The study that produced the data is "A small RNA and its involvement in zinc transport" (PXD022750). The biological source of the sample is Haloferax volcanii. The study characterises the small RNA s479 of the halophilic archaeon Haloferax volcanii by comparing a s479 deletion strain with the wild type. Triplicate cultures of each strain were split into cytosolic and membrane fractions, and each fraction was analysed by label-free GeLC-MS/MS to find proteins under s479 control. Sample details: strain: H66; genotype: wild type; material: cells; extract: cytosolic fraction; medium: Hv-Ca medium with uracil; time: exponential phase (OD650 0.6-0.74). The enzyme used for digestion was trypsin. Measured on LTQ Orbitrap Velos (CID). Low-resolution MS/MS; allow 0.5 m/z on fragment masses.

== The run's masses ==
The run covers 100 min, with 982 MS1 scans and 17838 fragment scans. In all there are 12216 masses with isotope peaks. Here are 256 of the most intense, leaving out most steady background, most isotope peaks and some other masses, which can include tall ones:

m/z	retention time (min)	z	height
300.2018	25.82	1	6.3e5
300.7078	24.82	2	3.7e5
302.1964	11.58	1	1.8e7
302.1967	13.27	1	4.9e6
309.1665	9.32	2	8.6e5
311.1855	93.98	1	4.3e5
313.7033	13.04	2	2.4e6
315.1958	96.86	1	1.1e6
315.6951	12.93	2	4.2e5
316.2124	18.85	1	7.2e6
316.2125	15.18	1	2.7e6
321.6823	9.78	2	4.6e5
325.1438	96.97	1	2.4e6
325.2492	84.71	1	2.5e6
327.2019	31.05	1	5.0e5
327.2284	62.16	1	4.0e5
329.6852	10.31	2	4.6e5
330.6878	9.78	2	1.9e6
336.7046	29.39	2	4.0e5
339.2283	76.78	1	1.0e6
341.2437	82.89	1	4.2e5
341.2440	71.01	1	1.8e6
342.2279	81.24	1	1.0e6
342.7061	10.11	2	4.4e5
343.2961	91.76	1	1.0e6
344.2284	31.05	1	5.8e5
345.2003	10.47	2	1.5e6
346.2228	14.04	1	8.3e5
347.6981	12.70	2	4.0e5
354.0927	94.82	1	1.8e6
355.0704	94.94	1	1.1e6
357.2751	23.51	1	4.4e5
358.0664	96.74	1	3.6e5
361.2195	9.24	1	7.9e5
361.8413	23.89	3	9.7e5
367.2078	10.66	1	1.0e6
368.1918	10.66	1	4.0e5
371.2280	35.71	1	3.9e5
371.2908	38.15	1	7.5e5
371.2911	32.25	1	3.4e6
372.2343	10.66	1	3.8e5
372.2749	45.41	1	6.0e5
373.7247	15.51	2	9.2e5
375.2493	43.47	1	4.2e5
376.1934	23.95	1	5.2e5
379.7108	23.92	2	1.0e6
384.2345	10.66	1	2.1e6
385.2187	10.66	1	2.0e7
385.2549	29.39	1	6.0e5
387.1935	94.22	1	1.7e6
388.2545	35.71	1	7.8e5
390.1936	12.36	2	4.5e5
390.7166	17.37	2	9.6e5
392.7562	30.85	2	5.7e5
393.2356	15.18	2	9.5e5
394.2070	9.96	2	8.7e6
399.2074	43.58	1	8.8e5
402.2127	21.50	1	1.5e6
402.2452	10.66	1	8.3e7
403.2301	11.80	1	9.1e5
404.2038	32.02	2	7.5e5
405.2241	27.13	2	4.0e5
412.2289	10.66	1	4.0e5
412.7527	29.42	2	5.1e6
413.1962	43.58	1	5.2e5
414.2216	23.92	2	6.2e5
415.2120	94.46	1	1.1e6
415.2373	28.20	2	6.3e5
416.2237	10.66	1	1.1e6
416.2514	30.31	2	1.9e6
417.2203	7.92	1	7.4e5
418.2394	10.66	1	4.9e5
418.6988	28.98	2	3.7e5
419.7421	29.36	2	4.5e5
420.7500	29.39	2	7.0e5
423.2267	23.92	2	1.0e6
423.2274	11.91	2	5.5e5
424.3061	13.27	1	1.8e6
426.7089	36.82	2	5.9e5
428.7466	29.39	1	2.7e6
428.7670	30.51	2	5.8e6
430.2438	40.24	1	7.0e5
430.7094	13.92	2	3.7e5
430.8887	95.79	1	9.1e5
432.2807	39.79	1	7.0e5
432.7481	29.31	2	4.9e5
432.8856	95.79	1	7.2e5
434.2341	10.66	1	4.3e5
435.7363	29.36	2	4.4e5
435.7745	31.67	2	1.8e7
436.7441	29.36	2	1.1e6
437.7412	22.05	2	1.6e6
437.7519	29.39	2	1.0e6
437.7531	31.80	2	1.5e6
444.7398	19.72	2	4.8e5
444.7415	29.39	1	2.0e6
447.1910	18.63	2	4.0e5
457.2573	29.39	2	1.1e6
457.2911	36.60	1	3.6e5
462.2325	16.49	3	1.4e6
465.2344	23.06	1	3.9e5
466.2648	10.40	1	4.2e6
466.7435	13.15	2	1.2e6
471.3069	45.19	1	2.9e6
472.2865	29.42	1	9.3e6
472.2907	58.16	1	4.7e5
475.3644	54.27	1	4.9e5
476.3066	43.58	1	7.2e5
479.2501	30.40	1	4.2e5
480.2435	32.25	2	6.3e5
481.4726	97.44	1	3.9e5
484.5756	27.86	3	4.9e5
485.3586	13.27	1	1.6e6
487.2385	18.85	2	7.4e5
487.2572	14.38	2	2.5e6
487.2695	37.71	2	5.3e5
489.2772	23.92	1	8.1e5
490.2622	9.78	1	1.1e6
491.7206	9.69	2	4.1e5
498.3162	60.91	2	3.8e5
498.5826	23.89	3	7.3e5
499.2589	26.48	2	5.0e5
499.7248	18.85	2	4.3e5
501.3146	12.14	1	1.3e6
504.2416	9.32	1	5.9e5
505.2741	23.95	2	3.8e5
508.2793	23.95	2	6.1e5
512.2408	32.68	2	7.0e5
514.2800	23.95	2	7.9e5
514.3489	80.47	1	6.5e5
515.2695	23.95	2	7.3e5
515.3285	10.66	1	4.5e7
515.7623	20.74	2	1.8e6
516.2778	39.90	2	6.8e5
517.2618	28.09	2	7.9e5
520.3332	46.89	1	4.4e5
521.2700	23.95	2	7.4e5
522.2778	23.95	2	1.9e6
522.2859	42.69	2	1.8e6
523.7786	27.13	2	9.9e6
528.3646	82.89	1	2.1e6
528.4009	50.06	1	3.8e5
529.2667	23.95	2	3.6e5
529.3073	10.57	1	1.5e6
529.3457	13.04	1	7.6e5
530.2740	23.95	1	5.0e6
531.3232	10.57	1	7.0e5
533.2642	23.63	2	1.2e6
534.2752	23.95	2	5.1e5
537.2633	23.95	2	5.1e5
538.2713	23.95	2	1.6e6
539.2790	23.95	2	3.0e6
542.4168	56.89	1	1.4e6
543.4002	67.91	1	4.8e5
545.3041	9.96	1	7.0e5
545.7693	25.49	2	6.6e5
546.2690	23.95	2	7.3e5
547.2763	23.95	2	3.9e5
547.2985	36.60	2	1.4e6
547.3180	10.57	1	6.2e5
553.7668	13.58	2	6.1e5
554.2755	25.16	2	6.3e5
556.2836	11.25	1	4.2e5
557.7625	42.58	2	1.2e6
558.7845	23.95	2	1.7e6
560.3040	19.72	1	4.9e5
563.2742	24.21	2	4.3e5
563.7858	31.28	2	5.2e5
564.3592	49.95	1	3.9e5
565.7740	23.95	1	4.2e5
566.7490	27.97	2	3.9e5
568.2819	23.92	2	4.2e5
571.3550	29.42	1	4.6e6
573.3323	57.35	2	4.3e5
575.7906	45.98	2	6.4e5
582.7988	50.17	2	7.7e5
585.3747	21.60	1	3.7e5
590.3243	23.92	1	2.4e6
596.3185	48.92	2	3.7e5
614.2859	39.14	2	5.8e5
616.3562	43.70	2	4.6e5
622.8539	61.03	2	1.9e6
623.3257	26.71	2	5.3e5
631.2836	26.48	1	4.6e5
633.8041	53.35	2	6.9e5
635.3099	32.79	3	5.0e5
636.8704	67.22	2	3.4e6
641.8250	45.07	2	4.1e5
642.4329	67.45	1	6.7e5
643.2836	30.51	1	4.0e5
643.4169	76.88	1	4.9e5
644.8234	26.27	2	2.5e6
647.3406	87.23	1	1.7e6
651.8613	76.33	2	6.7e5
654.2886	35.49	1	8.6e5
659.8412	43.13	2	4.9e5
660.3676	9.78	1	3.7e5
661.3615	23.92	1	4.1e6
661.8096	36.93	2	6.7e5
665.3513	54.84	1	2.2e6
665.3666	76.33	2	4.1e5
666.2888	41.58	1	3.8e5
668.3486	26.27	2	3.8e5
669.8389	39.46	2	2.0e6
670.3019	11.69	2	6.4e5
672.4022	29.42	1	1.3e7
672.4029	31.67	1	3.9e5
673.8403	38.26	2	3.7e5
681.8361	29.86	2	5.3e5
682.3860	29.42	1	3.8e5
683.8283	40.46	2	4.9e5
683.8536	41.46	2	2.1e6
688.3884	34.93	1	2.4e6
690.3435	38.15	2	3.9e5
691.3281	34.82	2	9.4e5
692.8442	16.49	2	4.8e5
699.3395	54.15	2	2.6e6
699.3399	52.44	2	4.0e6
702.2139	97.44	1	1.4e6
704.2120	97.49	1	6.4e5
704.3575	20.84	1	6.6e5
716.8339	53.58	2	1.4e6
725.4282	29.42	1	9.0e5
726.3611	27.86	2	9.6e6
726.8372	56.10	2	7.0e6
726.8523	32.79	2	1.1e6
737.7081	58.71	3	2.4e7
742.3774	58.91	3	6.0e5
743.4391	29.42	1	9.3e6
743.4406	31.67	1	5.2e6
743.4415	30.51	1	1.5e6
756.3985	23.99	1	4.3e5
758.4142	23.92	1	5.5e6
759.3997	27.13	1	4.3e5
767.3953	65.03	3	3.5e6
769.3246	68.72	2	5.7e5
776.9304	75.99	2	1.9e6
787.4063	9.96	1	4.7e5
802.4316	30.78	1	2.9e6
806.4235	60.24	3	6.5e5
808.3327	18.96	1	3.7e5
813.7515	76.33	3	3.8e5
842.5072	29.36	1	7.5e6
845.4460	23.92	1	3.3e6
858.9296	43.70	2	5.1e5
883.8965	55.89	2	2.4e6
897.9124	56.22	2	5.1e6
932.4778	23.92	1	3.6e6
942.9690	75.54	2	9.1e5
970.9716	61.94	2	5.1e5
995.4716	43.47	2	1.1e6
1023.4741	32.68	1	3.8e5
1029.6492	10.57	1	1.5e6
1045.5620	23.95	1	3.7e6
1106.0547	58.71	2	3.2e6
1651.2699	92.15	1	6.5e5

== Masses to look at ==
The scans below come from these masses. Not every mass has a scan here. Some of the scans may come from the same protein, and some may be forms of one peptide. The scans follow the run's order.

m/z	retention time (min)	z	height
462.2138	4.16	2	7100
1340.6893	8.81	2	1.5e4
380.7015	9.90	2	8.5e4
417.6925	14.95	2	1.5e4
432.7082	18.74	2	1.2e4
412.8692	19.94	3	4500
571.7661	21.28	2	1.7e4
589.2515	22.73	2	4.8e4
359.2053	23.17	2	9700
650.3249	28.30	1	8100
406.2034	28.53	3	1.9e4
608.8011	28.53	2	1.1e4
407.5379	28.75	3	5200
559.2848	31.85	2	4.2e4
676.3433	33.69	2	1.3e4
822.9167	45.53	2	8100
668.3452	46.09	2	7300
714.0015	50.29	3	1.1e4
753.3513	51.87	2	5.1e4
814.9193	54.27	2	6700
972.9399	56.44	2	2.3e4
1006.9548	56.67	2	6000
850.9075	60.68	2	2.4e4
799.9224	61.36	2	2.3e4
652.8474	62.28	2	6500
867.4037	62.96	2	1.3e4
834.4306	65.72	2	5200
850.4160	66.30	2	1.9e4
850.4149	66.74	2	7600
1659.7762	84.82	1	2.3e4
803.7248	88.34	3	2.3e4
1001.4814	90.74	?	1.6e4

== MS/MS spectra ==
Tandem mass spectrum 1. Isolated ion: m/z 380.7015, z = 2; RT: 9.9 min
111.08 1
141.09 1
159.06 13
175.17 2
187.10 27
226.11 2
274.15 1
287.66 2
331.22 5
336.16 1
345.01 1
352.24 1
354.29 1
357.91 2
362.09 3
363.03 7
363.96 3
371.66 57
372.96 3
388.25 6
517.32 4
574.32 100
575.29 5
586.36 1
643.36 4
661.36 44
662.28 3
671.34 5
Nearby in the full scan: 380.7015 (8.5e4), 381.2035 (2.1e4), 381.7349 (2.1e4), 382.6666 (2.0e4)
Marked peaks: 175.17 y1 +R, 388.25 y3 +NV, 517.32 y4 +E, 574.32 y5 +G, 661.36 y6 +S, 331.22 y6(2+), 187.10 b2 +VS, 643.36 y6-18, 226.11 b3-18, 159.06 a2, 371.66 precursor-18(2+), 575.29 y5 M+1, 662.28 y6 M+1
Suggested sequence: VSGENVR, high
Source protein: Aldehyde ferredoxin oxidoreductase family protein (JK351_08475, A0A8T5C095)

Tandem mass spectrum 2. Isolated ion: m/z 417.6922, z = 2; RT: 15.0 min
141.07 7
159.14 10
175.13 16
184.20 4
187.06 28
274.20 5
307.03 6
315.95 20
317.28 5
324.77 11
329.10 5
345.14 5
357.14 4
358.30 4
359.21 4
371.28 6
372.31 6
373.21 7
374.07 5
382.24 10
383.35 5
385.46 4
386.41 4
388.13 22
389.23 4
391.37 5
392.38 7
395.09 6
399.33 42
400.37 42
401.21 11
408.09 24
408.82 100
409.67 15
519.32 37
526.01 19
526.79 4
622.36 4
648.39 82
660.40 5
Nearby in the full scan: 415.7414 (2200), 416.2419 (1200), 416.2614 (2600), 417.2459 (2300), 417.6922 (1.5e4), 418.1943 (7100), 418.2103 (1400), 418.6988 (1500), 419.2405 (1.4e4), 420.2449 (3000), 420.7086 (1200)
Marked peaks: 175.13 y1 +R, 274.20 y2 +V, 388.13 y3 +N, 519.32 y4 +M, 648.39 y5 +E, 324.77 y5(2+), 187.06 b2 +GE, 660.40 b6, 371.28 y3-17, 159.14 a2, 315.95 b3 or y5-18(2+), 408.82 precursor-18(2+)
Suggested sequence: GEEMNVR, high
Source protein: Aldehyde ferredoxin oxidoreductase family protein (JK351_08475, A0A8T5C095)

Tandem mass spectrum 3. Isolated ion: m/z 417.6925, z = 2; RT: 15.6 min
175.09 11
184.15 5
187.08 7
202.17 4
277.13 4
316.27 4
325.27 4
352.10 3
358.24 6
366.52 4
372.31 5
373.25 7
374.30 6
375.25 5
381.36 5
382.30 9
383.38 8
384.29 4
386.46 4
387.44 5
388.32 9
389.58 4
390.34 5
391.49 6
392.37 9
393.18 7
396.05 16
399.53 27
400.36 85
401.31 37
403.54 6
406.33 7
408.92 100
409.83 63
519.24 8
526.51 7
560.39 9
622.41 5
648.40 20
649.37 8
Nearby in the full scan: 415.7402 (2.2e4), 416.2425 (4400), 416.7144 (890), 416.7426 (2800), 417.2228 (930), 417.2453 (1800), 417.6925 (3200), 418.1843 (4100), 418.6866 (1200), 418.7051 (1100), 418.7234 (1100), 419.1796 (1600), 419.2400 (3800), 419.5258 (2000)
The same precursor as scan 2. The peaks in common include scan 2's b2, y1, y3, y4 and y5.
Marked peaks: 175.09 y1 +R, 388.32 y3 +NV, 519.24 y4 +M, 648.40 y5 +E, 187.08 b2 +GE, 408.92 precursor-18(2+), 649.37 y5 M+1
Suggested sequence: GEEMNVR, fairly high
Source protein: Aldehyde ferredoxin oxidoreductase family protein (JK351_08475, A0A8T5C095)

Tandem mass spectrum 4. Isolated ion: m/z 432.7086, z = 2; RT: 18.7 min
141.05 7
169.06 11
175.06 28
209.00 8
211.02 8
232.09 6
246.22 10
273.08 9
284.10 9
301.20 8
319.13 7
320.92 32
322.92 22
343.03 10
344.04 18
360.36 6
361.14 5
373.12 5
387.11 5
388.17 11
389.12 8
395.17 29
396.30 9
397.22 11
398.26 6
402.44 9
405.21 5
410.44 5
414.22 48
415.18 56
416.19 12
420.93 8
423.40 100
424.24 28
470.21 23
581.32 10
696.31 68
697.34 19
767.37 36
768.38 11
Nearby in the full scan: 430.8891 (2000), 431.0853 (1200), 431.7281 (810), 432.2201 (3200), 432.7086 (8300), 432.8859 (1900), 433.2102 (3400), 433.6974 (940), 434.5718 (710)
Marked peaks: 395.17 y3 +TFK, 581.32 y5 +AD, 696.31 y6 +D, 767.37 y7 +A, 169.06 b2 +PA, 284.10 b3 +D, 470.21 b5 +AD, 141.05 a2, 423.40 precursor-18(2+), 396.30 y3 M+1, 697.34 y6 M+1, 768.38 y7 M+1
Suggested sequence: PADADTFK, fairly high
Source protein: Aldehyde ferredoxin oxidoreductase family protein (JK351_08475, A0A8T5C095)

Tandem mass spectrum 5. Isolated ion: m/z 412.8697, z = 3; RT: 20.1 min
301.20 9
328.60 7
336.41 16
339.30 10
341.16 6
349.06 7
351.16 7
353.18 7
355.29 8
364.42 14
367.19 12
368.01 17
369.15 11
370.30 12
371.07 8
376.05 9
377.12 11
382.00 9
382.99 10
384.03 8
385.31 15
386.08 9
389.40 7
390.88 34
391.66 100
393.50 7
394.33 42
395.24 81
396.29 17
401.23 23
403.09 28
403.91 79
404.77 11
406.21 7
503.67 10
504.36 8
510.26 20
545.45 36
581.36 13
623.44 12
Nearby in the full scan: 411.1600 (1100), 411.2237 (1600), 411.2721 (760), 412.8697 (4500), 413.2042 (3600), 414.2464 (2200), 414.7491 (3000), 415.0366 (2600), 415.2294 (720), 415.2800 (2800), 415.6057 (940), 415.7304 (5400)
Marked peaks: 395.24 y3 +TFK, 510.26 y4 +D, 581.36 y5 +A, 545.45 y10(2+), 328.60 b6(2+), 364.42 b7(2+) +A, 396.29 y3 M+1
Suggested sequence: M[Oxidation]PKPADADTFK, high
Source protein: Aldehyde ferredoxin oxidoreductase family protein (JK351_08475, A0A8T5C095)

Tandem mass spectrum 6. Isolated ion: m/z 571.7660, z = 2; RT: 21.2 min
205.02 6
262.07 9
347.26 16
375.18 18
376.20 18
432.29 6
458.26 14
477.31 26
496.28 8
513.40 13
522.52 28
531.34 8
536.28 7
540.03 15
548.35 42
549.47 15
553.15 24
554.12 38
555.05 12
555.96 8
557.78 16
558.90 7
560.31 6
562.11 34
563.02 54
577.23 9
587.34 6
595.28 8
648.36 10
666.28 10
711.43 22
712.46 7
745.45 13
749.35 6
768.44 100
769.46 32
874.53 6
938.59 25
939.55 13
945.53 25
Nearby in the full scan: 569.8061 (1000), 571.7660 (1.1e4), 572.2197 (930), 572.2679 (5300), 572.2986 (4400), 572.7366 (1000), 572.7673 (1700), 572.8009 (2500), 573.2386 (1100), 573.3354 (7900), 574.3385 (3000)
Marked peaks: 477.31 y4, 548.35 y5 +A, 711.43 y6 +Y, 768.44 y7 +G, 938.59 y9 +GI, 205.02 b2 +GM[Oxidation], 262.07 b3 +G, 375.18 b4 +I, 432.29 b5 +G, 595.28 b6 +Y, 666.28 b7 +A, 531.34 y5-17, 577.23 b6-18, 648.36 b7-18, 749.35 b8-18, 347.26 a4, 563.02 precursor-18(2+), 549.47 y5 M+1, 712.46 y6 M+1, 769.46 y7 M+1, 939.55 y9 M+1
Suggested sequence: GM[Oxidation]GIGYATSNR, high
Source protein: Aldehyde ferredoxin oxidoreductase family protein (JK351_08475, A0A8T5C095)

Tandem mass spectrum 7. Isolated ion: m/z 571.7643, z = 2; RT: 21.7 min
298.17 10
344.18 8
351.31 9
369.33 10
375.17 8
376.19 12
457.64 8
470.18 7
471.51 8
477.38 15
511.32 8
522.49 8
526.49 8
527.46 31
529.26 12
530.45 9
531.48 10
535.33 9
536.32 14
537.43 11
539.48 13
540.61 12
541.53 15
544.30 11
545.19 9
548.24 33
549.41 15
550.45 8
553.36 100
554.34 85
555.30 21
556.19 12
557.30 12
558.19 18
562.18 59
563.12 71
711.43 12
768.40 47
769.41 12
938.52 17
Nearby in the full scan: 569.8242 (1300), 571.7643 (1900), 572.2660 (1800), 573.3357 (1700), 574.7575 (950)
The same precursor as scan 6 and at about the same time. Recurring here: that scan's b4, y4, y5, y6, y7 and y9.
Marked peaks: 376.19 y3 +SNR, 477.38 y4 +T, 548.24 y5 +A, 711.43 y6 +Y, 768.40 y7 +G, 938.52 y9 +GI, 470.18 y9(2+), 375.17 b4, 563.12 precursor-18(2+), 549.41 y5 M+1, 769.41 y7 M+1
Suggested sequence: GM[Oxidation]GIGYATSNR, high
Source protein: Aldehyde ferredoxin oxidoreductase family protein (JK351_08475, A0A8T5C095)

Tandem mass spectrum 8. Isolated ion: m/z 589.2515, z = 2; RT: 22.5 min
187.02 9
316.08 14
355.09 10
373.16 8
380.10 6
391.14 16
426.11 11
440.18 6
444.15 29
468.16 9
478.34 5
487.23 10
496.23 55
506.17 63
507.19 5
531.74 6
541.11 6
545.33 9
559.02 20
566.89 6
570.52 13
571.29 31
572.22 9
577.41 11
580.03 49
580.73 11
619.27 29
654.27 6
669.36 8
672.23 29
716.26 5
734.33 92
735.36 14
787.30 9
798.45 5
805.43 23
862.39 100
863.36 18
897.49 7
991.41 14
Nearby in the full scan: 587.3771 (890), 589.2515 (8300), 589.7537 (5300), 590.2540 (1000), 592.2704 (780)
Marked peaks: 391.14 y3 +SER, 506.17 y4 +D, 619.27 y5 +I, 734.33 y6 +D, 805.43 y7 +A, 862.39 y8 +G, 991.41 y9 +E, 496.23 y9(2+), 531.74 y10(2+) +A, 187.02 b2 +DA, 316.08 b3 +E, 444.15 b5 +GA, 559.02 b6 +D, 672.23 b7 +I, 787.30 b8 +D, 716.26 y6-18, 487.23 y9-18(2+), 355.09 b4-18, 426.11 b5-18, 541.11 b6-18, 654.27 b7-18, 373.16 b4 or y3-18, 580.03 precursor-18(2+), 507.19 y4 M+1, 735.36 y6 M+1, 863.36 y8 M+1
Suggested sequence: DAEGADIDSER, high
Source protein: Aldehyde ferredoxin oxidoreductase family protein (JK351_08475, A0A8T5C095)

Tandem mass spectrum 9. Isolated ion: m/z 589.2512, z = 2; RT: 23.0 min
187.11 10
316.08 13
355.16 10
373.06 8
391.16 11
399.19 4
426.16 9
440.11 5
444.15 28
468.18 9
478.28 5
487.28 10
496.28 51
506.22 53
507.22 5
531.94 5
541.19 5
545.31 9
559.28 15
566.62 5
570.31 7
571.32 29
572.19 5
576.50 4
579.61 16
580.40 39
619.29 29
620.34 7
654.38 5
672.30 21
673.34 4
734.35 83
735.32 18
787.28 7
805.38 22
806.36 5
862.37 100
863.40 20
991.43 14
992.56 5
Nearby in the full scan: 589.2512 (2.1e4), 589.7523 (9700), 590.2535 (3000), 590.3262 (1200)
Same precursor as scan 8 and at about the same time. The peaks in common include scan 8's y4, y5, y6, y7, y8, y9, y9(2+) and y10(2+).
Marked peaks: 391.16 y3 +SER, 506.22 y4 +D, 619.29 y5 +I, 734.35 y6 +D, 805.38 y7 +A, 862.37 y8 +G, 991.43 y9 +E, 496.28 y9(2+), 531.94 y10(2+) +A, 187.11 b2 +DA, 316.08 b3 +E, 373.06 b4 +G, 444.15 b5 +A, 559.28 b6 +D, 672.30 b7 +I, 787.28 b8 +D, 487.28 y9-18(2+), 355.16 b4-18, 426.16 b5-18, 541.19 b6-18, 654.38 b7-18, 580.40 precursor-18(2+), 507.22 y4 M+1, 620.34 y5 M+1, 673.34 b7 M+1, 735.32 y6 M+1, 806.36 y7 M+1, 863.40 y8 M+1, 992.56 y9 M+1
Suggested sequence: DAEGADIDSER, high
Source protein: Aldehyde ferredoxin oxidoreductase family protein (JK351_08475, A0A8T5C095)

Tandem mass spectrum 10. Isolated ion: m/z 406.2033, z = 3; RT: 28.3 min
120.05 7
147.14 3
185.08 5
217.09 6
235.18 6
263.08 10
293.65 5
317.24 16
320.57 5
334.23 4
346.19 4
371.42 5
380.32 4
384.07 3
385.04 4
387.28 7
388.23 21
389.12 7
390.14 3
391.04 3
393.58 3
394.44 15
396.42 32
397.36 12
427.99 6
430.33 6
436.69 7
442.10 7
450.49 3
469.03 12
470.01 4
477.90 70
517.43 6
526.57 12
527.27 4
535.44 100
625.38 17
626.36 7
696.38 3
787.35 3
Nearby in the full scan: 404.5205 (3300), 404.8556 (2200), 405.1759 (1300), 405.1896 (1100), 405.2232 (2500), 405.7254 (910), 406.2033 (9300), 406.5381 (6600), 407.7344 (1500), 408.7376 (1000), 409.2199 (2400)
Marked peaks: 147.14 y1 +K, 317.24 y3 +AV, 430.33 y4 +L, 517.43 y5 +S, 477.90 y9(2+), 535.44 y10(2+) +D, 263.08 b2 +FD, 334.23 b3 +A, 293.65 b5(2+) +HD, 787.35 b7 +NS, 394.44 b7(2+), 469.03 y9-18(2+), 235.18 a2, 526.57 y10-18(2+) or b10-18(2+)
Suggested sequence: FDAHDNSLAVK, high
Source protein: Aldehyde ferredoxin oxidoreductase family protein (JK351_08475, A0A8T5C095)

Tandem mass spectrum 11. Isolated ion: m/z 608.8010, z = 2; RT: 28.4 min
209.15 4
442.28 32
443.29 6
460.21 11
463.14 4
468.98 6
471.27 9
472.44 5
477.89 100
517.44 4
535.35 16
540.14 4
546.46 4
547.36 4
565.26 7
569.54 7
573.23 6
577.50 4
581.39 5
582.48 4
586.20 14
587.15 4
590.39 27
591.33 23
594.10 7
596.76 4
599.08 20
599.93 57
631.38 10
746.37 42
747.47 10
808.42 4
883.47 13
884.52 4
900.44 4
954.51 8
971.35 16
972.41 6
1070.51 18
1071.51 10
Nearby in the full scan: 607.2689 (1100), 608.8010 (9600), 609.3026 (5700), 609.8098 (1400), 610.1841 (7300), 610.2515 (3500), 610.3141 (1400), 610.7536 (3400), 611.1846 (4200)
The same neutral mass as scan 10, in a different charge state and at about the same time. The peaks in common include scan 10's y5, y9(2+) and y10(2+).
Marked peaks: 517.44 y5, 631.38 y6 +N, 746.37 y7 +D, 883.47 y8 +H, 442.28 y8(2+), 954.51 y9 +A, 477.89 y9(2+), 535.35 y10(2+) +D, 471.27 b4, 586.20 b5 +D, 900.44 b8 +NSL, 971.35 b9 +A, 1070.51 b10 +V, 599.93 precursor-18(2+), 587.15 b5 M+1, 747.47 y7 M+1, 884.52 y8 M+1, 972.41 b9 M+1, 1071.51 b10 M+1
Suggested sequence: FDAHDNSLAVK, high
Source protein: Aldehyde ferredoxin oxidoreductase family protein (JK351_08475, A0A8T5C095)

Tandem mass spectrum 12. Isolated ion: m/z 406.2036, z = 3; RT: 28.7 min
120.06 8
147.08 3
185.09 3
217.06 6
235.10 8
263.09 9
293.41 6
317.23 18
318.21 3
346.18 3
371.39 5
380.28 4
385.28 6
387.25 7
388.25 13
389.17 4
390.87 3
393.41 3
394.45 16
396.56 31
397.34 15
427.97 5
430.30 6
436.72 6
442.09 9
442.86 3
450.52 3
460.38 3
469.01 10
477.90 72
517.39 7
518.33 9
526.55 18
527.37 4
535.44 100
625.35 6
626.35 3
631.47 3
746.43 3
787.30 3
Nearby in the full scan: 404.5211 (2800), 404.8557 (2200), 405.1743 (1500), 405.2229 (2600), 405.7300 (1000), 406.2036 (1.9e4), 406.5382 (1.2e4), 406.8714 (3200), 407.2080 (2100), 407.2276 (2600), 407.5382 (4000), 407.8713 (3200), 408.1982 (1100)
The same precursor as scan 10 and at about the same time. Recurring here: that scan's b7, b7(2+), y1, y3, y4, y5, y9(2+) and y10(2+).
Marked peaks: 147.08 y1 +K, 317.23 y3 +AV, 430.30 y4 +L, 517.39 y5 +S, 631.47 y6 +N, 746.43 y7 +D, 477.90 y9(2+) +AH, 535.44 y10(2+) +D, 263.09 b2 +FD, 787.30 b7, 394.45 b7(2+), 469.01 y9-18(2+), 235.10 a2, 526.55 y10-18(2+) or b10-18(2+), 120.06 immonium F
Suggested sequence: FDAHDNSLAVK, high
Source protein: Aldehyde ferredoxin oxidoreductase family protein (JK351_08475, A0A8T5C095)

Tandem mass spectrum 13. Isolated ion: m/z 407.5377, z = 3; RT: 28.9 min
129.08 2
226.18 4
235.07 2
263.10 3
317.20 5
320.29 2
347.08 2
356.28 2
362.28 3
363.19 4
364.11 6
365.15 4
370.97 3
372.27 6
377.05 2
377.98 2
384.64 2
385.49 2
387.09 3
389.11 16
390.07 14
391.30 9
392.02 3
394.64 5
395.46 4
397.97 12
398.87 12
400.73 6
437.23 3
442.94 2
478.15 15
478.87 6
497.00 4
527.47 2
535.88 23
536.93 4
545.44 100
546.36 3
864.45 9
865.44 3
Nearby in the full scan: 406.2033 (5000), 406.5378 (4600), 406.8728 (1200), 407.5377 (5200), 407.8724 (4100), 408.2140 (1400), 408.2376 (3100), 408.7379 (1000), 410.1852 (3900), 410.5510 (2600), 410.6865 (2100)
Marked peaks: 864.45 y8, 497.00 y9(2+) +K, 545.44 y10(2+) +P, 263.10 b5(2+), 437.23 b4-17, 865.44 y8 M+1
Suggested sequence: MPKPADADTFK, high
Source protein: Aldehyde ferredoxin oxidoreductase family protein (JK351_08475, A0A8T5C095)

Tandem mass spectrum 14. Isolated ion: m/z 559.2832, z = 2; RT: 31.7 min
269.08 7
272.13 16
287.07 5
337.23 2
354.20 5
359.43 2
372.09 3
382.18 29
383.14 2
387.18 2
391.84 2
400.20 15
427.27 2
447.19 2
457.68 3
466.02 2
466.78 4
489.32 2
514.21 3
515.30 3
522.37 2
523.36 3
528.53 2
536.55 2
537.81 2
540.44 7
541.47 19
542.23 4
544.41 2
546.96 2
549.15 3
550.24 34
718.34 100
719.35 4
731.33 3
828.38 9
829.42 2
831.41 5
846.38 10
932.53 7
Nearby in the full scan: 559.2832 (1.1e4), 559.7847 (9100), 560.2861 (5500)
Marked peaks: 272.13 y2 +PR, 387.18 y3 +D, 718.34 y6 +PAY, 831.41 y7 +I, 932.53 y8 +T, 466.78 y8(2+), 287.07 b3 +GQT, 400.20 b4 +I, 731.33 b7 +PAY, 846.38 b8 +D, 269.08 b3-18, 382.18 b4-18, 828.38 b8-18, 719.35 y6 M+1
Suggested sequence: GQTIPAYDPR, high
Source protein: Aldehyde ferredoxin oxidoreductase family protein (JK351_08475, A0A8T5C095)

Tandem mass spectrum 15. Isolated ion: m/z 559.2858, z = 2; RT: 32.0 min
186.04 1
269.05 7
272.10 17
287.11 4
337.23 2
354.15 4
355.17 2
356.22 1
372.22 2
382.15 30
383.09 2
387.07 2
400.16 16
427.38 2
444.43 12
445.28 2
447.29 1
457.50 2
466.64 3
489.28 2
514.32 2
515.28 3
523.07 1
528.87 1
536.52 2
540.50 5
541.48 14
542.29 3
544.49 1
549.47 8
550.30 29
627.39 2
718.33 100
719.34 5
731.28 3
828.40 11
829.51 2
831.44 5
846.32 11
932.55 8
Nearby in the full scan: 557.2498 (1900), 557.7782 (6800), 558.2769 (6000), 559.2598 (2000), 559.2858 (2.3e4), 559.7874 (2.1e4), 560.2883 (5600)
Same precursor as scan 14 and at about the same time. Recurring here: scan 14's b7, b8, y2, y3, y6, y7, y8 and y8(2+).
Marked peaks: 272.10 y2 +PR, 387.07 y3 +D, 718.33 y6 +PAY, 831.44 y7 +I, 932.55 y8 +T, 466.64 y8(2+), 186.04 b2 +GQ, 287.11 b3 +T, 400.16 b4 +I, 731.28 b7 +PAY, 846.32 b8 +D, 269.05 b3-18, 382.15 b4-18, 828.40 b8-18, 372.22 a4, 719.34 y6 M+1, 829.51 b8-18 M+1
Suggested sequence: GQTIPAYDPR, high
Source protein: Aldehyde ferredoxin oxidoreductase family protein (JK351_08475, A0A8T5C095)

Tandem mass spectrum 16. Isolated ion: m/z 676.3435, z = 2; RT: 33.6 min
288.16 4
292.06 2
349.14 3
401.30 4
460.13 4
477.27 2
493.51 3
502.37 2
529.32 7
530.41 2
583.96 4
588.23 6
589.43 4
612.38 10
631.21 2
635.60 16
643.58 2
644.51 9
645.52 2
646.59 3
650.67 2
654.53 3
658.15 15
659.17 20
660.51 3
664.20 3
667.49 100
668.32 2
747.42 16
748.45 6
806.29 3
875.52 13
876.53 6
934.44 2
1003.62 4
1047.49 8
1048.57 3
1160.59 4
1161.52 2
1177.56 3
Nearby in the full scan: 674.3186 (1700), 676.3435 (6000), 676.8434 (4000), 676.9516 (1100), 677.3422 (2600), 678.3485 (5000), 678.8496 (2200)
Marked peaks: 288.16 y2 +IR, 401.30 y3 +L, 529.32 y4 +Q, 747.42 y6 +AM[Oxidation], 875.52 y7 +Q, 1003.62 y8 +Q, 502.37 y8(2+), 583.96 y9(2+) +Y, 612.38 y10(2+) +G, 349.14 b3 +QGY, 477.27 b4 +Q, 1177.56 b10, 460.13 b4-17, 588.23 b5-17, 658.15 b6-18, 806.29 b7-17, 934.44 b8-17, 1047.49 b9-17, 1160.59 b10-17, 667.49 precursor-18(2+), 530.41 y4 M+1, 748.45 y6 M+1, 876.53 y7 M+1, 1048.57 b9-17 M+1, 1161.52 b10-17 M+1
Suggested sequence: QGYQQAM[Oxidation]QLIR, high
Source protein: Aldehyde ferredoxin oxidoreductase family protein (JK351_08475, A0A8T5C095)

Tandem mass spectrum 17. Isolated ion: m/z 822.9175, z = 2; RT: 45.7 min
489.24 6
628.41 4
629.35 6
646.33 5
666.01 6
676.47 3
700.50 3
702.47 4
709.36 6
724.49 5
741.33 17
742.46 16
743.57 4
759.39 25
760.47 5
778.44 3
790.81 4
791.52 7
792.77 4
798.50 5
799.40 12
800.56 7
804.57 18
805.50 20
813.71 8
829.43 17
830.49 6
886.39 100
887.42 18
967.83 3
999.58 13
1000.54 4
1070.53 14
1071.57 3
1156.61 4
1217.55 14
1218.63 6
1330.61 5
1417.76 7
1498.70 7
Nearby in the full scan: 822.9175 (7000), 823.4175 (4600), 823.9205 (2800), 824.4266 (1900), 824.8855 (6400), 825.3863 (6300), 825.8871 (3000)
Marked peaks: 489.24 y4, 829.43 y8, 886.39 y9 +G, 999.58 y10 +I, 1070.53 y11 +A, 1217.55 y12 +M[Oxidation], 1330.61 y13 +I, 666.01 y13(2+), 1417.76 y14 +S, 709.36 y14(2+), 646.33 b6, 759.39 b7 +I, 1156.61 b12, 1498.70 b15 +NEV, 628.41 b6-18, 629.35 b6-17, 741.33 b7-18, 798.50 b8-18, 799.40 b8-17, 760.47 b7 M+1, 800.56 b8-17 M+1, 830.49 y8 M+1, 887.42 y9 M+1, 1000.54 y10 M+1, 1071.57 y11 M+1, 1218.63 y12 M+1
Suggested sequence: NLSIM[Oxidation]AIGPGGENEVK, high
Source protein: Aldehyde ferredoxin oxidoreductase family protein (JK351_08475, A0A8T5C095)

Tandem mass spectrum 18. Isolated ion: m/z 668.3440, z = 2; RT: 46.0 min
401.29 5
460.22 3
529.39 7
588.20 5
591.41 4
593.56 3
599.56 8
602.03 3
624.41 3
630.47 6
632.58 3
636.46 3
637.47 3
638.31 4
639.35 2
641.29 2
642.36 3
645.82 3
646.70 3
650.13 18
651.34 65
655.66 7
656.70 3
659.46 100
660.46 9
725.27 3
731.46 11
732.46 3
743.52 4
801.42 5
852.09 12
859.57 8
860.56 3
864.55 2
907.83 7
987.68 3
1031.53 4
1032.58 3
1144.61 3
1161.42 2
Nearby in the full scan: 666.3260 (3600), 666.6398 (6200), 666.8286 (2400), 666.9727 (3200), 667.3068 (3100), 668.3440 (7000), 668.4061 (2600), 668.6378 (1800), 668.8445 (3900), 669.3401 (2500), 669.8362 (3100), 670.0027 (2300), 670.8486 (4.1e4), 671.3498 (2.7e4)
Against scan 16, this peptide measures about 16.00 Da lighter. Recurring here: scan 16's y3 and y4. Moved by the same mass: scan 16's y6 to 731.46, y7 to 859.57, y8 to 987.68.
Marked peaks: 401.29 y3 +LIR, 529.39 y4 +Q, 660.46 y5 +M, 731.46 y6 +A, 859.57 y7 +Q, 987.68 y8 +Q, 642.36 y5-18, 460.22 b4-17, 588.20 b5-17, 1031.53 b9-17, 1144.61 b10-17, 659.46 precursor-18(2+), 732.46 y6 M+1, 860.56 y7 M+1, 1032.58 b9-17 M+1
Suggested sequence: QGYQQAMQLIR, high
Source protein: Aldehyde ferredoxin oxidoreductase family protein (JK351_08475, A0A8T5C095)

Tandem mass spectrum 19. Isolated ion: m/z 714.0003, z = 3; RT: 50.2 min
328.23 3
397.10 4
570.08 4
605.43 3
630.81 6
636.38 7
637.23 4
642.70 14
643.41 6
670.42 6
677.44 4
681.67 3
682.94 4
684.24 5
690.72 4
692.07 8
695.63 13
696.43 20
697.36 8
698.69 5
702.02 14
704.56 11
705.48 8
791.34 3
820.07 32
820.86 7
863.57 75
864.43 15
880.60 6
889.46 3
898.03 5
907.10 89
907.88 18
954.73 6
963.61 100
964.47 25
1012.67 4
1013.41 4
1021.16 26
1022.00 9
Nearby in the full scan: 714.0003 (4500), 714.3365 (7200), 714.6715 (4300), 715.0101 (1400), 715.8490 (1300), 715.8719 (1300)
Marked peaks: 677.44 y12(2+), 791.34 y14(2+) +DI, 863.57 y16(2+) +SG, 907.10 y17(2+) +S, 963.61 y18(2+) +L, 642.70 y18(3+), 1021.16 y19(2+) +D, 397.10 b4-18, 820.07 y15(2+) or y7
Suggested sequence: VDLSSGDIAYEGIDDEDAKK, fairly high
Source protein: Aldehyde ferredoxin oxidoreductase family protein (JK351_08475, A0A8T5C095)

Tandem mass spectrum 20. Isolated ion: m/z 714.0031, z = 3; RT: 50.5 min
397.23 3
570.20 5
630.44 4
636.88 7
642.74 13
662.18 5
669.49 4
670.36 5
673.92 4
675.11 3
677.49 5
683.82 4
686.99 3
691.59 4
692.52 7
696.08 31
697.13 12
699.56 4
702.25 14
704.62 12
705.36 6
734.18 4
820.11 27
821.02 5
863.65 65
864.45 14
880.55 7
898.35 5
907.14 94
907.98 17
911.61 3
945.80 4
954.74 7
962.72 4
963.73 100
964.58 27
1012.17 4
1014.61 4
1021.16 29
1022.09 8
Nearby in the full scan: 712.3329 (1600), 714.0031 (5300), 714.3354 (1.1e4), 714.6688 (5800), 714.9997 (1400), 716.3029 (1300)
Same precursor as scan 19 and at about the same time. Recurring here: that scan's y16(2+), y17(2+), y18(2+) and y18(3+).
Marked peaks: 820.11 y7, 863.65 y16(2+), 907.14 y17(2+) +S, 963.73 y18(2+) +L, 642.74 y18(3+), 1021.16 b10 or y19(2+), 821.02 y7 M+1
Suggested sequence: VDLSSGDIAYEGIDDEDAKK, fairly high
Source protein: Aldehyde ferredoxin oxidoreductase family protein (JK351_08475, A0A8T5C095)

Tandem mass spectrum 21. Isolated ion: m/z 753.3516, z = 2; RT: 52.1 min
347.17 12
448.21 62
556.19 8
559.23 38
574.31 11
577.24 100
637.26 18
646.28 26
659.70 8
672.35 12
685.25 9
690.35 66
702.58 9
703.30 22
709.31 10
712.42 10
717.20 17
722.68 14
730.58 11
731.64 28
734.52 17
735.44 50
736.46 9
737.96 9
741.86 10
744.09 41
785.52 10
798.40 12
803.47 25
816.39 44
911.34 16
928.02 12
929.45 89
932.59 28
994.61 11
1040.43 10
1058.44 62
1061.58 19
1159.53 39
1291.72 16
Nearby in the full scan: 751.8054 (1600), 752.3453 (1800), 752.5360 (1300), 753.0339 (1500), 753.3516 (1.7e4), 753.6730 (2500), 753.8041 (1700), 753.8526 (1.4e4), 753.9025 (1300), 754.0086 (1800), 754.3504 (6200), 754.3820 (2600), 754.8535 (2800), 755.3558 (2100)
Marked peaks: 347.17 y3 +GDR, 448.21 y4 +T, 577.24 y5 +E, 690.35 y6 +L, 803.47 y7 +L, 932.59 y8 +E, 1061.58 y9 +E, 1291.72 y11 +TE, 646.28 y11(2+), 574.31 b5, 703.30 b6 +E, 816.39 b7 +L, 929.45 b8 +L, 1058.44 b9 +E, 1159.53 b10 +T, 559.23 y5-18, 672.35 y6-18, 637.26 y11-18(2+), 556.19 b5-18, 685.25 b6-18, 798.40 b7-18, 911.34 b8-18, 1040.43 b9-18, 744.09 precursor-18(2+)
Suggested sequence: DVTEEELLETGDR, high
Source protein: Aldehyde ferredoxin oxidoreductase family protein (JK351_08475, A0A8T5C095)

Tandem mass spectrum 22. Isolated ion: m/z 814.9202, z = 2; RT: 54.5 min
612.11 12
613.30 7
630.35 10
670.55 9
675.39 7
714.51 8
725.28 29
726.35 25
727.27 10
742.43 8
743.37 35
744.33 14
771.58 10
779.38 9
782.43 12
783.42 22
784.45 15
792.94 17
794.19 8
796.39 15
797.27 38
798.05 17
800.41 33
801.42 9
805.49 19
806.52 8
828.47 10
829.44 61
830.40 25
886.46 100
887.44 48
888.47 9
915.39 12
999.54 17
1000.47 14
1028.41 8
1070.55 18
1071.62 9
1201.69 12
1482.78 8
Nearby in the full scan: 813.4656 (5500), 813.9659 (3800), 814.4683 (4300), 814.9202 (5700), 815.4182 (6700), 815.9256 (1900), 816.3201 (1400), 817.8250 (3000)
Compared with scan 17, the neutral mass is about 15.99 Da lighter. Shared peaks include that scan's y8, y9, y10 and y11. Moved by the same mass: that scan's b6 to 630.35, b7 to 743.37, b15 to 1482.78, y12 to 1201.69.
Marked peaks: 675.39 y6, 829.44 y8 +PG, 886.46 y9 +G, 999.54 y10 +I, 1070.55 y11 +A, 1201.69 y12 +M, 630.35 b6, 743.37 b7 +I, 800.41 b8 +G, 1482.78 b15, 714.51 y7-18, 782.43 b8-18, 783.42 b8-17, 744.33 b7 M+1, 801.42 b8 M+1, 830.40 y8 M+1, 887.44 y9 M+1, 1000.47 y10 M+1, 1071.62 y11 M+1
Suggested sequence: NLSIMAIGPGGENEVK, fairly high
Source protein: Aldehyde ferredoxin oxidoreductase family protein (JK351_08475, A0A8T5C095)

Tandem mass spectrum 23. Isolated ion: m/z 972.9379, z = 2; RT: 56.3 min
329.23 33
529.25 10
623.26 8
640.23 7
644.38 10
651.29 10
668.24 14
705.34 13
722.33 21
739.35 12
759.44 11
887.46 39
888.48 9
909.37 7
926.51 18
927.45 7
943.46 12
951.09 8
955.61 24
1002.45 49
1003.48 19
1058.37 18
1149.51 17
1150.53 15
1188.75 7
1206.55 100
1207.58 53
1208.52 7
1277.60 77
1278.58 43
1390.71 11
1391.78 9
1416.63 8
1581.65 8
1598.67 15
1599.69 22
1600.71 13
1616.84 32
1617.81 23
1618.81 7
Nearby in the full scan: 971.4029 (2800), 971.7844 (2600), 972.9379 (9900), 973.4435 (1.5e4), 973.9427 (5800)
Marked peaks: 329.23 y3 +PGR, 529.25 y5 +SL, 644.38 y6 +D, 759.44 y7 +D, 887.46 y9 +GA, 1002.45 y10 +D, 1149.51 y11 +F, 1206.55 y12 +G, 1277.60 y13 +A, 1390.71 y14 +L, 668.24 b5, 739.35 b6 +A, 943.46 b8 +GF, 1058.37 b9 +D, 1416.63 b13, 1616.84 b15 +SL, 1188.75 y12-18, 651.29 b5-17, 722.33 b6-17, 926.51 b8-17, 1598.67 b15-18, 1599.69 b15-17, 640.23 a5, 888.48 y9 M+1, 927.45 b8-17 M+1, 1003.48 y10 M+1, 1150.53 y11 M+1, 1207.58 y12 M+1, 1278.58 y13 M+1, 1391.78 y14 M+1, 1600.71 b15-17 M+1, 1617.81 b15 M+1
Suggested sequence: YYNNLAGFDGADDSLPGR, high
Source protein: Aldehyde ferredoxin oxidoreductase family protein (JK351_08475, A0A8T5C095)

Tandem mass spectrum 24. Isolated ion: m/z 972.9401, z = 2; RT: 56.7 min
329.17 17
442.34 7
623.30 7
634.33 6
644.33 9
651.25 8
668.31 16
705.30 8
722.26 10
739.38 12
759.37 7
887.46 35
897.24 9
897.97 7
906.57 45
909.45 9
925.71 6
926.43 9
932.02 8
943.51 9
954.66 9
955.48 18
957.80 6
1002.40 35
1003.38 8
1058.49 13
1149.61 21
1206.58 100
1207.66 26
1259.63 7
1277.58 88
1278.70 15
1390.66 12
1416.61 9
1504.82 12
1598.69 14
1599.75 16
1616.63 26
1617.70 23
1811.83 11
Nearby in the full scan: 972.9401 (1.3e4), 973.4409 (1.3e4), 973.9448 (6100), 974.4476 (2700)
Same precursor as scan 23 and at about the same time. The peaks in common include scan 23's y6, y7, y9, y10, y11, y12, y13 and y14.
Marked peaks: 329.17 y3 +PGR, 442.34 y4 +L, 644.33 y6 +DS, 759.37 y7 +D, 887.46 y9 +GA, 1002.40 y10 +D, 1149.61 y11 +F, 1206.58 y12 +G, 1277.58 y13 +A, 1390.66 y14 +L, 1504.82 y15 +N, 668.31 b5, 739.38 b6 +A, 943.51 b8 +GF, 1058.49 b9 +D, 1416.61 b13, 1616.63 b15 +SL, 1259.63 y13-18, 651.25 b5-17, 722.26 b6-17, 926.43 b8-17, 1598.69 b15-18, 1599.75 b15-17, 1003.38 y10 M+1, 1207.66 y12 M+1, 1278.70 y13 M+1, 1617.70 b15 M+1
Suggested sequence: YYNNLAGFDGADDSLPGR, high
Source protein: Aldehyde ferredoxin oxidoreductase family protein (JK351_08475, A0A8T5C095)

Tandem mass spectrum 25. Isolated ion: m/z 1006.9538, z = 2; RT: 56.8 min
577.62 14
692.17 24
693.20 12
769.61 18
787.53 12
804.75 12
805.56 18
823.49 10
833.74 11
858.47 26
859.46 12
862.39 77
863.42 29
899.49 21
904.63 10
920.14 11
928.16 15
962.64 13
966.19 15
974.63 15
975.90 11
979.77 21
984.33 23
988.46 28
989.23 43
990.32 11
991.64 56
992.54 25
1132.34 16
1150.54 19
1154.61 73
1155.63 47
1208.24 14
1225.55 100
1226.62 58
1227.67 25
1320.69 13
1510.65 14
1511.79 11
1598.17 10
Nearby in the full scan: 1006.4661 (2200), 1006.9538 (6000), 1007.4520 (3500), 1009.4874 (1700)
Marked peaks: 692.17 y6, 805.56 y7 +I, 862.39 y8 +G, 991.64 y9 +E, 1154.61 y10 +Y, 1225.55 y11 +A, 1510.65 y14 +GDI, 899.49 y17(2+) +LSS, 787.53 b8, 858.47 b9 +A, 1150.54 b11 +YE, 1320.69 b13 +GI, 769.61 b8-18, 693.20 y6 M+1, 859.46 b9 M+1, 863.42 y8 M+1, 992.54 y9 M+1, 1155.63 y10 M+1, 1226.62 y11 M+1, 1511.79 y14 M+1
Suggested sequence: VDLSSGDIAYEGIDDEDAK with an M+1 precursor, high
Source protein: Aldehyde ferredoxin oxidoreductase family protein (JK351_08475, A0A8T5C095)

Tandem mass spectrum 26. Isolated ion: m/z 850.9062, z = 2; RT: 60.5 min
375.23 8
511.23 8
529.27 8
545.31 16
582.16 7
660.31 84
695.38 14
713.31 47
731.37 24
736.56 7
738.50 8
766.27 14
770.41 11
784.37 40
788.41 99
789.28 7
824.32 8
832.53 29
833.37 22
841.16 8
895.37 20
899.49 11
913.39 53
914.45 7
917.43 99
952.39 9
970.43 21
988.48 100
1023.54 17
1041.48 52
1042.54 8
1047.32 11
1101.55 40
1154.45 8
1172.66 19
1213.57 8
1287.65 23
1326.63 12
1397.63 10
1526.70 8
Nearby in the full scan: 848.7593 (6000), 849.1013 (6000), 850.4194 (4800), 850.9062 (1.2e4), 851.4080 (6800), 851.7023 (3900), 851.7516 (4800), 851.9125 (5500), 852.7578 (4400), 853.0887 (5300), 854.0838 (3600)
Marked peaks: 375.23 y3 +AER, 545.31 y5 +GL, 660.31 y6 +N[Deamidated], 731.37 y7 +A, 788.41 y8 +G, 917.43 y9 +E, 988.48 y10 +A, 1101.55 y11 +L, 1172.66 y12 +A, 1287.65 y13 +D, 736.56 y15(2+) +LA, 529.27 b6, 713.31 b8 +AL, 784.37 b9 +A, 913.39 b10 +E, 970.43 b11 +G, 1041.48 b12 +A, 1213.57 b14 +N[Deamidated]G, 1326.63 b15 +L, 1397.63 b16 +A, 1526.70 b17 +E, 770.41 y8-18, 899.49 y9-18, 511.23 b6-18, 582.16 b7-18, 695.38 b8-18, 895.37 b10-18, 952.39 b11-18, 1023.54 b12-18, 789.28 y8 M+1, 914.45 b10 M+1, 1042.54 b12 M+1
Suggested sequence: GGDLADALAEGAN[Deamidated]GLAER, high
Source protein: Aldehyde ferredoxin oxidoreductase family protein (JK351_08475, A0A8T5C095)

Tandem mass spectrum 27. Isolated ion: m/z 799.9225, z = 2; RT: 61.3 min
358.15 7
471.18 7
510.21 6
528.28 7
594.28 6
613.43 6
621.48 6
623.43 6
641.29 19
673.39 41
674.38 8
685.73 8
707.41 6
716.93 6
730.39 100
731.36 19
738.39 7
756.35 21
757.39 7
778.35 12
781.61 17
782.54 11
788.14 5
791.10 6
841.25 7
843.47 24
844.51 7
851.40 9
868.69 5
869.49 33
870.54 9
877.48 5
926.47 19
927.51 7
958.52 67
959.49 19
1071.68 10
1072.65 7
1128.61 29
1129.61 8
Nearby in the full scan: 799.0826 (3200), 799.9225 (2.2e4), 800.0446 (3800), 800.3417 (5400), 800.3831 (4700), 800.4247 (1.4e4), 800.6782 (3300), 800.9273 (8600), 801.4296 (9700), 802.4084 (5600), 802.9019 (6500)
Marked peaks: 673.39 y7, 730.39 y8 +G, 843.47 y9 +I, 958.52 y10 +D, 1071.68 y11 +I, 1128.61 y12 +G, 621.48 y13(2+) +L, 358.15 b3 +LDE, 471.18 b4 +L, 528.28 b5 +G, 641.29 b6 +I, 756.35 b7 +D, 869.49 b8 +I, 926.47 b9 +G, 510.21 b5-18, 623.43 b6-18, 738.39 b7-18, 851.40 b8-18, 613.43 a6, 791.10 precursor-18(2+), 674.38 y7 M+1, 731.36 y8 M+1, 757.39 b7 M+1, 844.51 y9 M+1, 870.54 b8 M+1, 927.51 b9 M+1, 959.49 y10 M+1, 1072.65 y11 M+1, 1129.61 y12 M+1
Suggested sequence: LDELGIDIGPGTGVSR, high
Source protein: Aldehyde ferredoxin oxidoreductase family protein (JK351_08475, A0A8T5C095)

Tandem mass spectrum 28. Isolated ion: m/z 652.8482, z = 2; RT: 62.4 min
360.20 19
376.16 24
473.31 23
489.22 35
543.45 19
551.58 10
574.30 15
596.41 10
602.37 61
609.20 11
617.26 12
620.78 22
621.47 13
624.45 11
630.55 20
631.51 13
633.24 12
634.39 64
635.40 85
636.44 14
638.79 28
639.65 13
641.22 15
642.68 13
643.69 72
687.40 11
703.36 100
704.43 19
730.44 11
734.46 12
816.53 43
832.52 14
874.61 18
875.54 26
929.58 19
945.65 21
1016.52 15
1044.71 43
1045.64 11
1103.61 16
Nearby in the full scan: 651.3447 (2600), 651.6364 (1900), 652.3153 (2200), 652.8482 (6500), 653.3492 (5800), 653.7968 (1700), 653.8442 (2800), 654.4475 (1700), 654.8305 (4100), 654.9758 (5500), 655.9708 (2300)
Marked peaks: 360.20 y3 +ANR, 473.31 y4 +I, 602.37 y5 +E, 703.36 y6 +T, 816.53 y7 +I, 929.58 y8 +L, 1044.71 y9 +D, 376.16 b3 +M[Oxidation]ID, 489.22 b4 +L, 832.52 b7 +ITE, 945.65 b8 +I, 1016.52 b9 +A, 643.69 precursor-18(2+), 704.43 y6 M+1, 1045.64 y9 M+1
Suggested sequence: M[Oxidation]IDLITEIANR, high
Source protein: Aldehyde ferredoxin oxidoreductase family protein (JK351_08475, A0A8T5C095)

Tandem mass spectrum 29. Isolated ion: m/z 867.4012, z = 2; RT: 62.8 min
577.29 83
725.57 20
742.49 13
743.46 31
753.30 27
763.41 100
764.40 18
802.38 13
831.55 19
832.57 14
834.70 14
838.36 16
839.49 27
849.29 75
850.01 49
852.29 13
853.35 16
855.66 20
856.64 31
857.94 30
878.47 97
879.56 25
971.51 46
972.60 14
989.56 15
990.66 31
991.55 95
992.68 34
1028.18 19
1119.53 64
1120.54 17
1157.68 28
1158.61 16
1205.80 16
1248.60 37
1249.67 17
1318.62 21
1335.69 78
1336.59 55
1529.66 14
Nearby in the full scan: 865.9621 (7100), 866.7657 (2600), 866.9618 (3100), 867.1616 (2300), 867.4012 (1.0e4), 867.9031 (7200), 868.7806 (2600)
Marked peaks: 577.29 y5, 763.41 y6 +W, 878.47 y7 +D, 991.55 y8 +L, 1119.53 y9 +Q, 1248.60 y10 +E, 1335.69 y11 +S, 743.46 b7, 856.64 b8 +L, 971.51 b9 +D, 1157.68 b10 +W, 1318.62 y11-17, 839.49 b8-17, 857.94 precursor-18(2+), 764.40 y6 M+1, 879.56 y7 M+1, 972.60 b9 M+1, 992.68 y8 M+1, 1120.54 y9 M+1, 1158.61 b10 M+1, 1249.67 y10 M+1, 1336.59 y11 M+1
Suggested sequence: LDGLSEQLDWGDTER, high
Source protein: Aldehyde ferredoxin oxidoreductase family protein (JK351_08475, A0A8T5C095)

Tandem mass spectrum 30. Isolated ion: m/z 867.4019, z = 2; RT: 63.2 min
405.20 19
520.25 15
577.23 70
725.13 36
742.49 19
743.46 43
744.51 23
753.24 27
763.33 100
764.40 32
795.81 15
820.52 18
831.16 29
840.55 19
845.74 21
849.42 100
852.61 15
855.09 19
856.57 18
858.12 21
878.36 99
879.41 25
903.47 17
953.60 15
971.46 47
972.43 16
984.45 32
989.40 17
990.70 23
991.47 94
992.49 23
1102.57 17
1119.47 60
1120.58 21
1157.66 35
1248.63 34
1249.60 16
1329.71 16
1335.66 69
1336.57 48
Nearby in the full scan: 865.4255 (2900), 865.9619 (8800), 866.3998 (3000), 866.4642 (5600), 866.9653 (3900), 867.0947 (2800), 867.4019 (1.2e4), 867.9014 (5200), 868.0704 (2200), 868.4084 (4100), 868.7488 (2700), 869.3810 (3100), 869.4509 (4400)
Same precursor as scan 29 and at about the same time. The peaks in common include scan 29's b10, y5, y6, y7, y8, y9, y10 and y11.
Marked peaks: 405.20 y3 +TER, 520.25 y4 +D, 577.23 y5 +G, 763.33 y6 +W, 878.36 y7 +D, 991.47 y8 +L, 1119.47 y9 +Q, 1248.63 y10 +E, 1335.66 y11 +S, 725.13 y12(2+) +L, 743.46 b7, 856.57 b8 +L, 971.46 b9 +D, 1157.66 b10 +W, 1329.71 b12 +GD, 1102.57 y9-17, 744.51 b7 M+1, 764.40 y6 M+1, 879.41 y7 M+1, 972.43 b9 M+1, 992.49 y8 M+1, 1120.58 y9 M+1, 1249.60 y10 M+1, 1336.57 y11 M+1
Suggested sequence: LDGLSEQLDWGDTER, high
Source protein: Aldehyde ferredoxin oxidoreductase family protein (JK351_08475, A0A8T5C095)

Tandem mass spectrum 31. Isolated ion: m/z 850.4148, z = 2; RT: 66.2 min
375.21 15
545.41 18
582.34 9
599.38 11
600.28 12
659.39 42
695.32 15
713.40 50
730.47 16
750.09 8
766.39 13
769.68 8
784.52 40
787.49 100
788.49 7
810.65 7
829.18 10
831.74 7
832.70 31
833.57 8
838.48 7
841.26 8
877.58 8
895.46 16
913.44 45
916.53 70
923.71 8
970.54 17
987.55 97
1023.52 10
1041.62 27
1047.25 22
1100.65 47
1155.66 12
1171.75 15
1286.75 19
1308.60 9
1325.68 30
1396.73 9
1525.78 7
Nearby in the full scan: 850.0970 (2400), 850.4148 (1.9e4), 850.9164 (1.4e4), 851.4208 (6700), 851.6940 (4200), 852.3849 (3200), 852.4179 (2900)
Compared with scan 26, this peptide measures about 0.98 Da lighter. Shared peaks include that scan's b8, b9, b10, b11, b12, y3 and y5.
Marked peaks: 375.21 y3 +AER, 545.41 y5 +GL, 659.39 y6 +N, 730.47 y7 +A, 787.49 y8 +G, 916.53 y9 +E, 987.55 y10 +A, 1100.65 y11 +L, 1171.75 y12 +A, 1286.75 y13 +D, 600.28 b7, 713.40 b8 +L, 784.52 b9 +A, 913.44 b10 +E, 970.54 b11 +G, 1041.62 b12 +A, 1155.66 b13 +N, 1325.68 b15 +GL, 1396.73 b16 +A, 1525.78 b17 +E, 582.34 b7-18, 695.32 b8-18, 766.39 b9-18, 895.46 b10-18, 1023.52 b12-18, 1308.60 b15-17, 841.26 precursor-18(2+), 788.49 y8 M+1
Suggested sequence: GGDLADALAEGANGLAER, high
Source protein: Aldehyde ferredoxin oxidoreductase family protein (JK351_08475, A0A8T5C095)

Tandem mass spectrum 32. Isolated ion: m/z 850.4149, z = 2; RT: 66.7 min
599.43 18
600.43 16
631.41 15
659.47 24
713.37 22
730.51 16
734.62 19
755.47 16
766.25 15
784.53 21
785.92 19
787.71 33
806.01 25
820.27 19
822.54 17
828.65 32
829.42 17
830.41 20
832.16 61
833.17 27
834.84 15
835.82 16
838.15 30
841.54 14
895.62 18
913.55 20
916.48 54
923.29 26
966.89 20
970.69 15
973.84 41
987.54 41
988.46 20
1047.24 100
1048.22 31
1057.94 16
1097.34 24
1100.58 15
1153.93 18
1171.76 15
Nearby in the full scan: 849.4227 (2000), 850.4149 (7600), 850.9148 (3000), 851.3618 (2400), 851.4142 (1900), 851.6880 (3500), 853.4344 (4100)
Same precursor as scan 31. Shared peaks include that scan's b11, y6, y7, y8, y9, y10, y11 and y12.
Marked peaks: 659.47 y6, 730.51 y7 +A, 787.71 y8 +G, 916.48 y9 +E, 987.54 y10 +A, 1100.58 y11 +L, 1171.76 y12 +A, 713.37 b8, 784.53 b9 +A, 913.55 b10 +E, 970.69 b11 +G, 895.62 b10-18, 841.54 precursor-18(2+), 988.46 y10 M+1
Suggested sequence: GGDLADALAEGANGLAER, fairly high
Source protein: Aldehyde ferredoxin oxidoreductase family protein (JK351_08475, A0A8T5C095)

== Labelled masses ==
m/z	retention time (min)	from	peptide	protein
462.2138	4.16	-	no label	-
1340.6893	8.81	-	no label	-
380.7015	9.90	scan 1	VSGENVR	Aldehyde ferredoxin oxidoreductase family protein (A0A8T5C095)
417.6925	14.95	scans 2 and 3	GEEMNVR	Aldehyde ferredoxin oxidoreductase family protein (A0A8T5C095)
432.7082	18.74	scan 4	PADADTFK	Aldehyde ferredoxin oxidoreductase family protein (A0A8T5C095)
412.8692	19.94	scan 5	M[Oxidation]PKPADADTFK	Aldehyde ferredoxin oxidoreductase family protein (A0A8T5C095)
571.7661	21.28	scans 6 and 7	GM[Oxidation]GIGYATSNR	Aldehyde ferredoxin oxidoreductase family protein (A0A8T5C095)
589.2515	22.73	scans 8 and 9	DAEGADIDSER	Aldehyde ferredoxin oxidoreductase family protein (A0A8T5C095)
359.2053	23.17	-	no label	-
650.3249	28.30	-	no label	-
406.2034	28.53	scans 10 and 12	FDAHDNSLAVK	Aldehyde ferredoxin oxidoreductase family protein (A0A8T5C095)
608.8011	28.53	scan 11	FDAHDNSLAVK	Aldehyde ferredoxin oxidoreductase family protein (A0A8T5C095)
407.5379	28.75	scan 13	MPKPADADTFK	Aldehyde ferredoxin oxidoreductase family protein (A0A8T5C095)
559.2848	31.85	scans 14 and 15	GQTIPAYDPR	Aldehyde ferredoxin oxidoreductase family protein (A0A8T5C095)
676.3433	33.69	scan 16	QGYQQAM[Oxidation]QLIR	Aldehyde ferredoxin oxidoreductase family protein (A0A8T5C095)
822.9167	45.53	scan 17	NLSIM[Oxidation]AIGPGGENEVK	Aldehyde ferredoxin oxidoreductase family protein (A0A8T5C095)
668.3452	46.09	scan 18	QGYQQAMQLIR	Aldehyde ferredoxin oxidoreductase family protein (A0A8T5C095)
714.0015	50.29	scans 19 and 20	VDLSSGDIAYEGIDDEDAKK	Aldehyde ferredoxin oxidoreductase family protein (A0A8T5C095)
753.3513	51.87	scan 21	DVTEEELLETGDR	Aldehyde ferredoxin oxidoreductase family protein (A0A8T5C095)
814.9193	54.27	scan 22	NLSIMAIGPGGENEVK	Aldehyde ferredoxin oxidoreductase family protein (A0A8T5C095)
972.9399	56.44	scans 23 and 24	YYNNLAGFDGADDSLPGR	Aldehyde ferredoxin oxidoreductase family protein (A0A8T5C095)
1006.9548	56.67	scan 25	VDLSSGDIAYEGIDDEDAK with an M+1 precursor	Aldehyde ferredoxin oxidoreductase family protein (A0A8T5C095)
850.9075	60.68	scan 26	GGDLADALAEGAN[Deamidated]GLAER	Aldehyde ferredoxin oxidoreductase family protein (A0A8T5C095)
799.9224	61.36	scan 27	LDELGIDIGPGTGVSR	Aldehyde ferredoxin oxidoreductase family protein (A0A8T5C095)
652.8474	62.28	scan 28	M[Oxidation]IDLITEIANR	Aldehyde ferredoxin oxidoreductase family protein (A0A8T5C095)
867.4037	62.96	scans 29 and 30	LDGLSEQLDWGDTER	Aldehyde ferredoxin oxidoreductase family protein (A0A8T5C095)
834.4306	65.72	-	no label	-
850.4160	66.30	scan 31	GGDLADALAEGANGLAER	Aldehyde ferredoxin oxidoreductase family protein (A0A8T5C095)
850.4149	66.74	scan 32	GGDLADALAEGANGLAER	Aldehyde ferredoxin oxidoreductase family protein (A0A8T5C095)
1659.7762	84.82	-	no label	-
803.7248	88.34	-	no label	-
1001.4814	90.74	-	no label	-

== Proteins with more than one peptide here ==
- Scans 1, 2, 3, 4, 5, 6, 7, 8, 9, 10, 11, 12, 13, 14, 15, 16, 17, 18, 19, 20, 21, 22, 23, 24, 25, 26, 27, 28, 29, 30, 31 and 32: 18 peptides of Aldehyde ferredoxin oxidoreductase family protein (JK351_08475, A0A8T5C095). These scans cover residues 14-33, 162-177, 214-235, 280-297, 326-332, 389-453, 457-467, 539-551, 558-575 and 619-634 of its 643 residues.